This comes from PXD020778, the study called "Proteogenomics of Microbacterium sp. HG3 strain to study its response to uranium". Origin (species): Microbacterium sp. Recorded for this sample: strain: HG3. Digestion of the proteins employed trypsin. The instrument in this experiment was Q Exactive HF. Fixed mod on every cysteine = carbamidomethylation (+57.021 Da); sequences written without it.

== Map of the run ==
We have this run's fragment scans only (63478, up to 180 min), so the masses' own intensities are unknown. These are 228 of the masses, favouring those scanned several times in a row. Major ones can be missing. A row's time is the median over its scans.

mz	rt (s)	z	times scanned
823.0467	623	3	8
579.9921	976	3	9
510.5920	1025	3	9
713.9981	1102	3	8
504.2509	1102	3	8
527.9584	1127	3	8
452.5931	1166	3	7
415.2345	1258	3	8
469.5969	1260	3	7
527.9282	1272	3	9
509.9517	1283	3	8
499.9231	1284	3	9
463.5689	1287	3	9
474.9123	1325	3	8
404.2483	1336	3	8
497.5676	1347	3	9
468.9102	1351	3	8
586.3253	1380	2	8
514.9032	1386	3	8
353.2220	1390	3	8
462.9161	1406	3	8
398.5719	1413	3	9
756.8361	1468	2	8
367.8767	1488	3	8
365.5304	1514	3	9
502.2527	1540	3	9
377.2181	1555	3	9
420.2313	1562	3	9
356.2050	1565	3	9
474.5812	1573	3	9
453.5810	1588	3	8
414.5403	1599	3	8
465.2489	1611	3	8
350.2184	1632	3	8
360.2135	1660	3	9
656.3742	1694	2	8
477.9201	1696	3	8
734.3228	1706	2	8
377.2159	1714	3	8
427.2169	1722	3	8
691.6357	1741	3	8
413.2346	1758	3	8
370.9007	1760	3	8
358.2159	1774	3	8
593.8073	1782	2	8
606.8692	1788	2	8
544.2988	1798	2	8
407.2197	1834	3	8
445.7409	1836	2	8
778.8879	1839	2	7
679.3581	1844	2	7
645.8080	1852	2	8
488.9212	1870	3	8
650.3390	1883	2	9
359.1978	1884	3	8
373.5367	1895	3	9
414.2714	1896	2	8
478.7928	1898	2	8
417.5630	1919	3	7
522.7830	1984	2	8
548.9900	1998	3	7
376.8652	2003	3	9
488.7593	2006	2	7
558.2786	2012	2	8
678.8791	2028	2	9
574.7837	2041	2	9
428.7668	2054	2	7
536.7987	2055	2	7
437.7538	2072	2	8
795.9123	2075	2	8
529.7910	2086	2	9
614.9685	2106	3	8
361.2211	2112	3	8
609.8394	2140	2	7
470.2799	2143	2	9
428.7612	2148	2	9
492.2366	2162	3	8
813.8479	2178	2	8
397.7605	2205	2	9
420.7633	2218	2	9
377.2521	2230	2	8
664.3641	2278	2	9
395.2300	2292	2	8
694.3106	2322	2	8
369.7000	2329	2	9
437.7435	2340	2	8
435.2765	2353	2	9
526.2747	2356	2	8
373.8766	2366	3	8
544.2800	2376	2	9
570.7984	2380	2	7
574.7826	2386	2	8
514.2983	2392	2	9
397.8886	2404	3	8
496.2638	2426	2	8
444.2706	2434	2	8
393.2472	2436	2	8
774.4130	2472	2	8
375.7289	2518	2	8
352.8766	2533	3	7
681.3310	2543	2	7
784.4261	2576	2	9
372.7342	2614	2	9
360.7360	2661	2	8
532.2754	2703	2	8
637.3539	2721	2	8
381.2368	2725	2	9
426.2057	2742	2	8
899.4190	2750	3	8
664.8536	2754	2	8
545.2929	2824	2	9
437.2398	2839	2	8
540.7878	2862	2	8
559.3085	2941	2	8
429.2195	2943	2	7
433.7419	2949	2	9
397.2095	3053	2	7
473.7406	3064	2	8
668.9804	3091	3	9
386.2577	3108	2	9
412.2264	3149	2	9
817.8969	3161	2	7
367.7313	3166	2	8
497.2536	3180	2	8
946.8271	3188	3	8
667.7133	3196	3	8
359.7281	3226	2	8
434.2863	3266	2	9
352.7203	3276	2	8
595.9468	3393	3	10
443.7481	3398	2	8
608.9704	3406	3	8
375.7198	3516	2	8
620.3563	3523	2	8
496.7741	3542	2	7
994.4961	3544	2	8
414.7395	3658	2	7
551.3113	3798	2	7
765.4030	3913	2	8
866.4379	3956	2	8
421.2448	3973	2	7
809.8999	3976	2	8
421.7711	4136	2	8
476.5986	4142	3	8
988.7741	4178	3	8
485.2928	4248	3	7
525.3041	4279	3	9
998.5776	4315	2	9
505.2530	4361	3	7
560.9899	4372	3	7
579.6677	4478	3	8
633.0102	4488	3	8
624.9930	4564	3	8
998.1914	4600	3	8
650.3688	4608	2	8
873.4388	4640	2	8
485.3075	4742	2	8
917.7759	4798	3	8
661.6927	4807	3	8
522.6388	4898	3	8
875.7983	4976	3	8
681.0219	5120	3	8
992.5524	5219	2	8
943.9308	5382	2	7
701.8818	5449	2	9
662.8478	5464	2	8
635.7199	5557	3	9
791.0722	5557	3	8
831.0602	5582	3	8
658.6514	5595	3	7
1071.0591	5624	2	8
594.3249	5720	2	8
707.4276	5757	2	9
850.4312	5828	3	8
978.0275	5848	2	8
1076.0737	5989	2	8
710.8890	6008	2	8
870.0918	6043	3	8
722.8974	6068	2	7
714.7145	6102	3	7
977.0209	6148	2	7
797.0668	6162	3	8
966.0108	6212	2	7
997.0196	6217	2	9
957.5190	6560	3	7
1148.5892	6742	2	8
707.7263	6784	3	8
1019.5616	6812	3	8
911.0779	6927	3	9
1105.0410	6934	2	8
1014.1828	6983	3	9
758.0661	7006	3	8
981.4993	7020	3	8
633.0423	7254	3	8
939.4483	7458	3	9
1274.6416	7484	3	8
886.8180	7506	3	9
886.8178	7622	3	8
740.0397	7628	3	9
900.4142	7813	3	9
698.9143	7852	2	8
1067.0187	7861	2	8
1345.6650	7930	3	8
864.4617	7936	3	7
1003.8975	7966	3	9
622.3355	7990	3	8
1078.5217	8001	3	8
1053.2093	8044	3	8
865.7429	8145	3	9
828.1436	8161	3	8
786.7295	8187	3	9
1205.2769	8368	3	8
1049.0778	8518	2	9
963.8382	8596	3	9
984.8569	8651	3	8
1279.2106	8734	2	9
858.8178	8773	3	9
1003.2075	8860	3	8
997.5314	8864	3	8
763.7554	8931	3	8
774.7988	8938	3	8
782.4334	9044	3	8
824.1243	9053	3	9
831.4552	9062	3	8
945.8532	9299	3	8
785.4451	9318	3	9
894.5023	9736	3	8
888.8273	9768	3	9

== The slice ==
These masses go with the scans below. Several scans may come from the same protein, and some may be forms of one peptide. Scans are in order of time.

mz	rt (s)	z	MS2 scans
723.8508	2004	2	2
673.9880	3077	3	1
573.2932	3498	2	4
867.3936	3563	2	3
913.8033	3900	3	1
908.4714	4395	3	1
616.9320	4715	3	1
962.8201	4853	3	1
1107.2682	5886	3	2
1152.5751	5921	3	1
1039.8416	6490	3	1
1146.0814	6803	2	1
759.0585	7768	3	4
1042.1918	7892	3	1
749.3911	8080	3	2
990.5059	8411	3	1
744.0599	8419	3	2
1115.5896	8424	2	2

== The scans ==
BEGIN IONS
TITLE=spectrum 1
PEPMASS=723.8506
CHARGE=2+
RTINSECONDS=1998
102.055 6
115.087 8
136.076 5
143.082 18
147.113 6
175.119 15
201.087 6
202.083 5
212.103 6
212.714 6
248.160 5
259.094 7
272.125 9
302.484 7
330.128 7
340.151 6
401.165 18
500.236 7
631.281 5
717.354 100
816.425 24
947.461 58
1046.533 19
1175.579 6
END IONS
Fragment annotation: 175.119 y1 +R, 717.354 y7, 816.425 y8 +V, 947.461 y9 +M, 1046.533 y10 +V, 1175.579 y11 +E, 143.082 b2 +AA, 272.125 b3 +E, 401.165 b4 +E, 500.236 b5 +V, 631.281 b6 +M, 115.087 a2, 201.087 int. AE, 259.094 int. EE, 330.128 int. AEE, 102.055 imm. E
First choice: AAEEVMVPATSGER (confidence 99%)

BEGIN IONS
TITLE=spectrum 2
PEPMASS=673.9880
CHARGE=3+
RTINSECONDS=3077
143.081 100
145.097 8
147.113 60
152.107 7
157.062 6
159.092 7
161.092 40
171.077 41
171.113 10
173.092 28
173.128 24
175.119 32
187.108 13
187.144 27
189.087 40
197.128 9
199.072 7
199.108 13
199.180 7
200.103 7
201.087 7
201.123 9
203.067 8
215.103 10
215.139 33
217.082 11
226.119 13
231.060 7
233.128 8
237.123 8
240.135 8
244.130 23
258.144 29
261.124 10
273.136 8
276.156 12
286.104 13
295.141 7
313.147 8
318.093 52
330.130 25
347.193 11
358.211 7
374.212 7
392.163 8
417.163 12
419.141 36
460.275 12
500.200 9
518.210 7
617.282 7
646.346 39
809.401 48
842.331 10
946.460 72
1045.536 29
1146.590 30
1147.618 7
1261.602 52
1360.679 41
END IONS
Fragment annotation: 147.113 y1 +K, 276.156 y2 +E, 347.193 y3 +A, 460.275 y4 +L, 646.346 y6 +GE, 809.401 y7 +Y, 946.460 y8 +H, 1045.536 y9 +V, 1146.590 y10 +T, 1261.602 y11 +D, 1360.679 y12 +V, 143.081 b2 +AA, 244.130 b3 +T, 258.144 y2-H2O, 226.119 b3-H2O, 313.147 b4-H2O, 145.097 int. AT-CO, 161.092 int. TS-CO, 171.077 int. TS-H2O, 173.092 int. AT, 173.128 int. TV-CO, 187.108 int. DV-CO, 189.087 int. TS, 199.072 int. DT-H2O, 201.087 int. AE, 201.123 int. TV, 203.067 int. SD, 215.103 int. DV, 217.082 int. DT, 231.060 int. DD, 318.093 int. SDD, 330.130 int. DDV, 417.163 int. SDDV, 419.141 int. TSDD
First choice: AATSDDVVDTVHYGELAEK (confidence 99%)

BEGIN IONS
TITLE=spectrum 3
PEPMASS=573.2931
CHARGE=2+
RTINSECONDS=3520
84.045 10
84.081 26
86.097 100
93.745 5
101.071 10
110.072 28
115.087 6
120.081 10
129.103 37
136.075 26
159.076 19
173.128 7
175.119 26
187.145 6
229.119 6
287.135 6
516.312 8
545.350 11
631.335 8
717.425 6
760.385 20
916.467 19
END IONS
Fragment annotation: 175.119 y1 +R, 516.312 y4 +LLD, 631.335 y5 +D, 760.385 y6 +E, 916.467 y8 +GV, 159.076 b2 +TG, 287.135 b4 +AG, 229.119 int. VE, 84.045 imm. E-H2O, 86.097 imm. L/I
First choice: TGAGVEDLLDR (confidence 99%)

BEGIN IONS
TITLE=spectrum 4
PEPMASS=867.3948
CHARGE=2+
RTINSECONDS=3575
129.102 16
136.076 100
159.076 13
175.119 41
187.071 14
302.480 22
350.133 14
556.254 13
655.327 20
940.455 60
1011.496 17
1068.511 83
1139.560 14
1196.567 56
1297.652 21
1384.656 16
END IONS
Fragment annotation: 175.119 y1 +R, 556.254 y4 +YSM, 655.327 y5 +V, 940.455 y8 +GID, 1011.496 y9 +A, 1068.511 y10 +G, 1139.560 y11 +A, 1196.567 y12 +G, 1384.656 y14 +ST, 187.071 b2 +GE, 350.133 b3 +Y, 159.076 a2, 136.076 imm. Y
First choice: GEYSTGAGAGIDVYSMR (confidence 99%)

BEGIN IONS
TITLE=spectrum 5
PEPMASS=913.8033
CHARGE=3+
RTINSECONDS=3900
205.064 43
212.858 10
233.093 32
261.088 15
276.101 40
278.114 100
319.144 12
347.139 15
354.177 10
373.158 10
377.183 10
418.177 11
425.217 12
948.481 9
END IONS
Fragment annotation: 205.064 b2 +GM[+15.9949], 276.101 b3 +A, 347.139 b4 +A, 418.177 b5 +A, 354.177 b5-CH4SO, 425.217 b6-CH4SO, 319.144 a4
First choice: GM[+15.9949]AAAAADHVAALDRPVSALYASPLER (confidence 60%)

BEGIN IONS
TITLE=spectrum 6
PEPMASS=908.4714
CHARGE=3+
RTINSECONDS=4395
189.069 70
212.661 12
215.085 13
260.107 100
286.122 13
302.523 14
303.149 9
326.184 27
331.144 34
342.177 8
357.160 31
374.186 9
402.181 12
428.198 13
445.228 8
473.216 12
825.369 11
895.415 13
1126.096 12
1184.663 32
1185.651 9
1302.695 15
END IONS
Fragment annotation: 1302.695 y12, 1126.096 y21++, 189.069 b2 +GM, 260.107 b3 +A, 331.144 b4 +A, 402.181 b5 +A, 473.216 b6 +A, 895.415 b10, 303.149 a4, 374.186 a5
First choice: GMAAAAADHVAALDRPVSALYASPLER (confidence 90%)

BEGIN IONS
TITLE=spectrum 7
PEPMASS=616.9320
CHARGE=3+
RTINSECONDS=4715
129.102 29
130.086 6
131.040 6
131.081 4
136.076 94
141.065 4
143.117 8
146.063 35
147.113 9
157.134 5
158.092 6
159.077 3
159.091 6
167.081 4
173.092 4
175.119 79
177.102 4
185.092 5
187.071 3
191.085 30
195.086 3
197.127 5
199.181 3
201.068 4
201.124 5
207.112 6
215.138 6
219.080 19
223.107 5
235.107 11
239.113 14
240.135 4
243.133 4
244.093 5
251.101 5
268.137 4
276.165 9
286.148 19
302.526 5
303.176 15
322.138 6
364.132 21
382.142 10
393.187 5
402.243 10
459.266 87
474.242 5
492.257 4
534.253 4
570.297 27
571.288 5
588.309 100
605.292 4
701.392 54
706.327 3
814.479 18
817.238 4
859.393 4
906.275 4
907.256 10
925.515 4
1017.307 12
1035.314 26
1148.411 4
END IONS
Fragment annotation: -
First choice: unknown

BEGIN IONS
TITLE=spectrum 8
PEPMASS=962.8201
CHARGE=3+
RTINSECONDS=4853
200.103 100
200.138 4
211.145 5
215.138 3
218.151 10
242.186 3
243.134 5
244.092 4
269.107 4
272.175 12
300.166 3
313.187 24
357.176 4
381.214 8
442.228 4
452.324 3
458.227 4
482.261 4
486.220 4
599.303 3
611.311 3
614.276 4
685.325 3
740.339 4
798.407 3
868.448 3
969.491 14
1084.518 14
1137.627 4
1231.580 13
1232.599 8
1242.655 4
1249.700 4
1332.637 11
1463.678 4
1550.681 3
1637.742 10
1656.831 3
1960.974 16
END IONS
Fragment annotation: 218.151 y2 +AK, 381.214 y3 +Y, 482.261 y4 +T, 611.311 y5 +E, 740.339 y6 +E, 868.448 y7 +K, 969.491 y8 +T, 1084.518 y9 +D, 1231.580 y10 +F, 1332.637 y11 +T, 1463.678 y12 +M, 1550.681 y13 +S, 1637.742 y14 +S, 1960.974 y17 +PLI, 200.103 b2 +AQ, 313.187 b3 +L, 442.228 b4 +E, 614.276 b6 +GD, 685.325 b7 +A, 798.407 b8 +L, 1249.700 b12, 200.138 y2-H2O, 211.145 int. PL, 215.138 int. LE-CO, 242.186 int. LK, 243.134 int. LE, 244.092 int. GDA, 357.176 int. GDAL, 452.324 int. LKPL
First choice: AQLEGDALKPLISSMTFDTKEETYAK (confidence 99%)
Protein: Permease-like cell division protein FtsX (ftsX, A0ACD4B9I1, Microbacterium maritypicum)

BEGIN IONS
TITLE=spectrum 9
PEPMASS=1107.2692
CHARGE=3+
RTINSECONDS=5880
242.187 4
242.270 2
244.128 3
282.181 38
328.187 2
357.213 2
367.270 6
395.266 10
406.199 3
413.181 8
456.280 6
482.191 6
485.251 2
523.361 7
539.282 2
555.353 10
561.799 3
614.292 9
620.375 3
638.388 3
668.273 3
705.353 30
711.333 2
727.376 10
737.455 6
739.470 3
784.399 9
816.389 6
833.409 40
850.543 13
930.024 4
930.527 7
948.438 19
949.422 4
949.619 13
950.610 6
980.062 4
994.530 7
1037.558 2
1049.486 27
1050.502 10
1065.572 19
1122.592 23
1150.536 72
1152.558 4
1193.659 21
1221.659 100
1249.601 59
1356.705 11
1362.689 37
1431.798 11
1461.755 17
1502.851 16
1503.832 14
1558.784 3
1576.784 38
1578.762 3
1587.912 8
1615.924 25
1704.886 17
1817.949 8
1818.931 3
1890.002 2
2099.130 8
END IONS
Fragment annotation: 406.199 y4, 705.353 y7 +PTT, 833.409 y8 +Q, 948.438 y9 +D, 1049.486 y10 +T, 1150.536 y11 +T, 1249.601 y12 +V, 1362.689 y13 +L, 1461.755 y14 +V, 1576.784 y15 +D, 1704.886 y16 +K, 1817.949 y17 +I, 2099.130 y20 +PLA, 485.251 b5, 614.292 b6 +E, 727.376 b7 +L, 784.399 b8 +G, 994.530 b10 +PL, 1065.572 b11 +A, 1122.592 b12 +G, 561.799 b12++, 1221.659 b13 +V, 1431.798 b15 +PL, 1502.851 b16 +A, 1615.924 b17 +I, 930.024 b19++ +KD, 816.389 y8-NH3, 1558.784 y15-H2O, 1193.659 a13, 242.187 int. IK, 244.128 int. KD, 282.181 int. PLA, 328.187 int. DVL, 357.213 int. IKD, 395.266 int. PLAI, 456.280 int. IKDV, 523.361 int. PLAIK, 638.388 int. PLAIKD, 930.527 b19++ isotope
First choice: RAAGEELGPLAGVPLAIKDVLVTTDQPTTSGSR (confidence 99%)

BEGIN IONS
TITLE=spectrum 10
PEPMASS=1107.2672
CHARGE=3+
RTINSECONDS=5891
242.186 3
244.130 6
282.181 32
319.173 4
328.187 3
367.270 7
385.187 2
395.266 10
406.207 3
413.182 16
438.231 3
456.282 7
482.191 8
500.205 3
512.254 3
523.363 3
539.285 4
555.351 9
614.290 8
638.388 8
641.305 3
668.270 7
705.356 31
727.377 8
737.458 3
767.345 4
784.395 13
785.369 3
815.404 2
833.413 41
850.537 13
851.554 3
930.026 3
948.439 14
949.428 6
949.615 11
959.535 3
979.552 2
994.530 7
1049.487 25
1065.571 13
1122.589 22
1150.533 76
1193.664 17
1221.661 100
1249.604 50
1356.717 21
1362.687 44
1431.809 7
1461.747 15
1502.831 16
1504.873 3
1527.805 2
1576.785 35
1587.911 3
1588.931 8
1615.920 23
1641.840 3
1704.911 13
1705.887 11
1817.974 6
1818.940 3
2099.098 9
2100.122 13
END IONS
Same precursor as scan 9 and at about the same time. The peaks in common include that scan's y9, y10, y11, y12, y13, y14, y15 and y17.
Fragment annotation: 319.173 y3 +GSR, 406.207 y4 +S, 705.356 y7 +PTT, 833.413 y8 +Q, 948.439 y9 +D, 1049.487 y10 +T, 1150.533 y11 +T, 1249.604 y12 +V, 1362.687 y13 +L, 1461.747 y14 +V, 1576.785 y15 +D, 1817.974 y17 +IK, 614.290 b6, 727.377 b7 +L, 784.395 b8 +G, 994.530 b10 +PL, 1065.571 b11 +A, 1122.589 b12 +G, 1221.661 b13 +V, 1431.809 b15 +PL, 1502.831 b16 +A, 1615.920 b17 +I, 930.026 b19++ +KD, 979.552 b20++ +V, 815.404 y8-H2O, 1193.664 a13, 242.186 int. IK, 244.130 int. KD, 282.181 int. PLA, 328.187 int. DVL, 395.266 int. PLAI, 456.282 int. IKDV, 523.363 int. PLAIK, 638.388 int. PLAIKD
First choice: RAAGEELGPLAGVPLAIKDVLVTTDQPTTSGSR (confidence 99%)

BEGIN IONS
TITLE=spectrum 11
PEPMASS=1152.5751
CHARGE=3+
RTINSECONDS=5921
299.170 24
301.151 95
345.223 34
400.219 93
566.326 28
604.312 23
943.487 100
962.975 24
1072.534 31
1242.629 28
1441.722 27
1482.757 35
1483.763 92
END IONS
Fragment annotation: 345.223 y3 +AVR, 604.312 y6 +GSD, 943.487 y9 +PLE, 1072.534 y10 +E, 1242.629 y12 +AV, 1441.722 y15 +GAA, 301.151 b4, 400.219 b5 +V, 566.326 b7-H2O, 299.170 int. ANI
First choice: TGAAVIALMEVDPANIHM[+15.9949]YGAAAVEPLEGSDAVR via the M+1 peak (confidence 30%); else TGAAVIALM[+15.9949]EVDPANIHMYGAAAVEPLEGSDAVR via the M+1 peak (confidence 25%)
Too few site-determining ions to place the modification firmly.

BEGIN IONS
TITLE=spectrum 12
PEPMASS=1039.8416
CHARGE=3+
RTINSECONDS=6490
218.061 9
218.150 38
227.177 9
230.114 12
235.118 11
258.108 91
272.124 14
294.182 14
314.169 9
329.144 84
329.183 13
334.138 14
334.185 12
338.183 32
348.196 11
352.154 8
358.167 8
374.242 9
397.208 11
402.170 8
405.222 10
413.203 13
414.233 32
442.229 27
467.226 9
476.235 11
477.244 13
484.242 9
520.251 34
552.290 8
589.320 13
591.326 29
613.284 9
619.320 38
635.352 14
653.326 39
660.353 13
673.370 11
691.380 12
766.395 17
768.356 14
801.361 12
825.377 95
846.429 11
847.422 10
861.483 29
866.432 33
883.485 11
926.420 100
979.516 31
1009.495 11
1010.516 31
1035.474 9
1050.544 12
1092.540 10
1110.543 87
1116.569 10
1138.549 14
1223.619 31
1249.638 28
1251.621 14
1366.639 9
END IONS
Fragment annotation: 218.150 y2 +AK, 476.235 y4 +EE, 589.320 y5 +L, 660.353 y6 +A, 846.429 y7 +W, 1009.495 y8 +Y, 1138.549 y9 +E, 1251.621 y10 +I, 1366.639 y11 +D, 258.108 b3 +GAE, 329.144 b4 +A, 442.229 b5 +L, 329.183 y3-H2O, 230.114 a3, 414.233 a5, 272.124 int. AEA, 314.169 int. EAL, 413.203 int. PISD, 484.242 int. PISDA, 613.284 int. PISDAE
First choice: GAEALSTYAPISDAEKFDIEYWALEEAK (confidence 90%)
Another precursor seems to contribute: GIPLHELTPTTGSLEDAYLALTGDSVEYR (3+), giving 338.183 y2, 467.226 y3, 653.326 y5, 768.356 y6, 825.377 y7, 861.483 b8, 926.420 y8, 1110.543 y10, 1223.619 y11

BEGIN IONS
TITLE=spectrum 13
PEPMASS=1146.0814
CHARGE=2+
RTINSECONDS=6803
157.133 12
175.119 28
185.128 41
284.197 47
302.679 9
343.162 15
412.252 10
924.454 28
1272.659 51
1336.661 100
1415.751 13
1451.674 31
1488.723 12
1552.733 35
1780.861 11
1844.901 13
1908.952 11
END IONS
Fragment annotation: 175.119 y1 +R, 924.454 y8, 1336.661 y12, 1451.674 y13 +D, 1552.733 y14 +T, 1780.861 y16 +DL, 185.128 b2 +AL, 284.197 b3 +V, 1272.659 y12-CH4SO, 1844.901 y18-CH4SO, 157.133 a2, 343.162 int. VGAD
First choice: ALVVGADLTDPESVAAM[+15.9949]FEAIR (confidence 90%)

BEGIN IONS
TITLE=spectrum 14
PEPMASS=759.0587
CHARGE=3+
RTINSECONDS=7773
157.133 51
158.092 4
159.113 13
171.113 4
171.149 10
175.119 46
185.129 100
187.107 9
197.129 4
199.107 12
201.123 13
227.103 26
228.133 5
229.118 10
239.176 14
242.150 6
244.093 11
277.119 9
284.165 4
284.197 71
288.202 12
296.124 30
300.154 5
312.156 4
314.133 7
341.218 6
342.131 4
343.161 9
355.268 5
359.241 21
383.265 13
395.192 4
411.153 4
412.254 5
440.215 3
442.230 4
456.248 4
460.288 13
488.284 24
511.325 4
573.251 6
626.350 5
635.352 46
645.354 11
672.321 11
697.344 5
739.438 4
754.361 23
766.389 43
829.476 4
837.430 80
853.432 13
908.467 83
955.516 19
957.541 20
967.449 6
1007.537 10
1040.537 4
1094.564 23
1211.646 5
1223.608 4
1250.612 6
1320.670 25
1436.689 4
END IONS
Against scan 13, this peptide measures about 15.99 Da lighter. Shared peaks include that scan's b2, b3 and y1. Shifted by that mass: that scan's y8 to 908.467, y12 to 1320.670.
Fragment annotation: 175.119 y1 +R, 288.202 y2 +I, 359.241 y3 +A, 488.284 y4 +E, 635.352 y5 +F, 766.389 y6 +M, 837.430 y7 +A, 908.467 y8 +A, 1007.537 y9 +V, 1094.564 y10 +S, 1223.608 y11 +E, 1320.670 y12 +P, 185.129 b2 +AL, 284.197 b3 +V, 383.265 b4 +V, 511.325 b6 +GA, 626.350 b7 +D, 739.438 b8 +L, 955.516 b10 +TD, 158.092 y1-NH3, 157.133 a2, 355.268 a4, 159.113 int. SV-CO, 171.113 int. VA, 187.107 int. SV, 199.107 int. PE-CO, 201.123 int. DL-CO, 227.103 int. PE, 228.133 int. VGA, 229.118 int. DL, 242.150 int. VAA, 244.093 int. GAD, 277.119 int. FE, 296.124 int. TDP-H2O, 300.154 int. ADL, 314.133 int. TDP, 342.131 int. DPE, 343.161 int. VGAD
First choice: ALVVGADLTDPESVAAMFEAIR (confidence 99%)

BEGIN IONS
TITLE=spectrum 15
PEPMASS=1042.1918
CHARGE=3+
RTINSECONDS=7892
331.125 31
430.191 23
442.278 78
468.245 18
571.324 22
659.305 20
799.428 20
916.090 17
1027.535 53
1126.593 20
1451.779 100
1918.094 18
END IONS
Fragment annotation: 442.278 y4, 571.324 y5 +E, 799.428 y7 +LD, 1027.535 y9 +EV, 1126.593 y10 +V, 1451.779 y13 +PDL, 331.125 b3 +SEN, 430.191 b4 +V, 659.305 b7 +AGT, 468.245 int. PAAVE
First choice: SENVAGTPAAVEWLTM[+15.9949]PDLVEVLDEPLGR (confidence 85%); else SENVAGTPAAVEW[+15.9949]LTMPDLVEVLDEPLGR (confidence 5%)
Too few site-determining ions to place the modification firmly.

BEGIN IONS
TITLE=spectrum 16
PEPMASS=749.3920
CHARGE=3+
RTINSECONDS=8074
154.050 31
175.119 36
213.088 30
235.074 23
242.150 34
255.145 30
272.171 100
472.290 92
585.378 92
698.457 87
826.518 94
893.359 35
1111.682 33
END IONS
Fragment annotation: 175.119 y1 +R, 272.171 y2 +P, 472.290 y4 +SL, 585.378 y5 +L, 698.457 y6 +L, 826.518 y7 +Q, 1111.682 y10 +TAL, 235.074 b2 +SM[+15.9949], 893.359 b8, 255.145 y2-NH3, 242.150 int. LQ
First choice: SM[+15.9949]SVDEIDLETALQLLSLPR (confidence 90%)

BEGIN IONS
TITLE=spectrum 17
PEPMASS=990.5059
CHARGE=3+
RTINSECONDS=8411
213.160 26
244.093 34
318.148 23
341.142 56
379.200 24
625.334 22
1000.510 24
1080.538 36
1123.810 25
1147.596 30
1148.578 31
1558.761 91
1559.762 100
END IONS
Fragment annotation: 379.200 y3 +TMK, 625.334 y5 +FV, 1000.510 y8 +EVF, 1147.596 y9 +F, 1558.761 y13, 213.160 b2 +LV, 1080.538 b11-H2O, 244.093 int. DQ, 341.142 int. PDQ, 1559.762 y13 isotope
First choice: LVDQLGADQASVLTPDQAFEVFFVTMK (confidence 60%)
Protein: Permease-like cell division protein FtsX (ftsX, A0ACD4B9I1, Microbacterium maritypicum), if the peptide is right

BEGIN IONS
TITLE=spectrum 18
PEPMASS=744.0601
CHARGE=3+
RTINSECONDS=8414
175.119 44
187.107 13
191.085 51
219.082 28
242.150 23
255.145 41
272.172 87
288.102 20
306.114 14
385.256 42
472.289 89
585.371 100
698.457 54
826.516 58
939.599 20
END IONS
Relative to scan 16, the neutral mass is about 16.00 Da lighter. Shared peaks include that scan's y1, y2, y4, y5, y6 and y7. Shifted by that mass: scan 16's b2 to 219.082.
Fragment annotation: 175.119 y1 +R, 272.172 y2 +P, 385.256 y3 +L, 472.289 y4 +S, 585.371 y5 +L, 698.457 y6 +L, 826.516 y7 +Q, 939.599 y8 +L, 219.082 b2 +SM, 306.114 b3 +S, 255.145 y2-NH3, 288.102 b3-H2O, 191.085 a2, 187.107 int. SV, 242.150 int. LQ
First choice: SMSVDEIDLETALQLLSLPR (confidence 99%)

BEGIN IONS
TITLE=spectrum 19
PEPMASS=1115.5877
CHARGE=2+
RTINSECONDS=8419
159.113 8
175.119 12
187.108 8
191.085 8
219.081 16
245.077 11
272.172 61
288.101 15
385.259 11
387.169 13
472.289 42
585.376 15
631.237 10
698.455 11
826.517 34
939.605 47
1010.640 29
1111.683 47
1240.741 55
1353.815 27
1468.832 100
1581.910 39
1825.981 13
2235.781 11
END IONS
Same neutral mass as scan 18, at another charge and at about the same time. Shared peaks include scan 18's y1, y2, y3, y4, y5, y6, y7 and y8.
Fragment annotation: 175.119 y1 +R, 272.172 y2 +P, 385.259 y3 +L, 472.289 y4 +S, 585.376 y5 +L, 698.455 y6 +L, 826.517 y7 +Q, 939.605 y8 +L, 1010.640 y9 +A, 1111.683 y10 +T, 1240.741 y11 +E, 1353.815 y12 +L, 1468.832 y13 +D, 1581.910 y14 +I, 1825.981 y16 +DE, 219.081 b2 +SM, 288.101 b3-H2O, 387.169 b4-H2O, 631.237 b6-H2O, 191.085 a2, 159.113 int. SV-CO, 187.108 int. SV, 245.077 int. DE
First choice: SMSVDEIDLETALQLLSLPR (confidence 99%)

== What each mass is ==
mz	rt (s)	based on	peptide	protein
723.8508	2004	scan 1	AAEEVMVPATSGER	-
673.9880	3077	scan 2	AATSDDVVDTVHYGELAEK	-
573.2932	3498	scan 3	TGAGVEDLLDR	-
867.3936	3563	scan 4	GEYSTGAGAGIDVYSMR	-
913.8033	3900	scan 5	GM[+15.9949]AAAAADHVAALDRPVSALYASPLER (uncertain)	-
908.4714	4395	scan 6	GMAAAAADHVAALDRPVSALYASPLER	-
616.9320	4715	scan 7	unassigned	-
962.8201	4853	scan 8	AQLEGDALKPLISSMTFDTKEETYAK	ftsX
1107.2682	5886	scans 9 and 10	RAAGEELGPLAGVPLAIKDVLVTTDQPTTSGSR	-
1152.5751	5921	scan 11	TGAAVIALMEVDPANIHM[+15.9949]YGAAAVEPLEGSDAVR via the M+1 peak (only a guess)	-
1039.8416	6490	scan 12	GAEALSTYAPISDAEKFDIEYWALEEAK	-
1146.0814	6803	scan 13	ALVVGADLTDPESVAAM[+15.9949]FEAIR	-
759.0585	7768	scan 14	ALVVGADLTDPESVAAMFEAIR	-
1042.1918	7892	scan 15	SENVAGTPAAVEWLTM[+15.9949]PDLVEVLDEPLGR (site uncertain)	-
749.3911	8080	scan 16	SM[+15.9949]SVDEIDLETALQLLSLPR	-
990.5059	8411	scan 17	LVDQLGADQASVLTPDQAFEVFFVTMK (uncertain)	ftsX, if the peptide is right
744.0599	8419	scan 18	SMSVDEIDLETALQLLSLPR	-
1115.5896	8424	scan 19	SMSVDEIDLETALQLLSLPR	-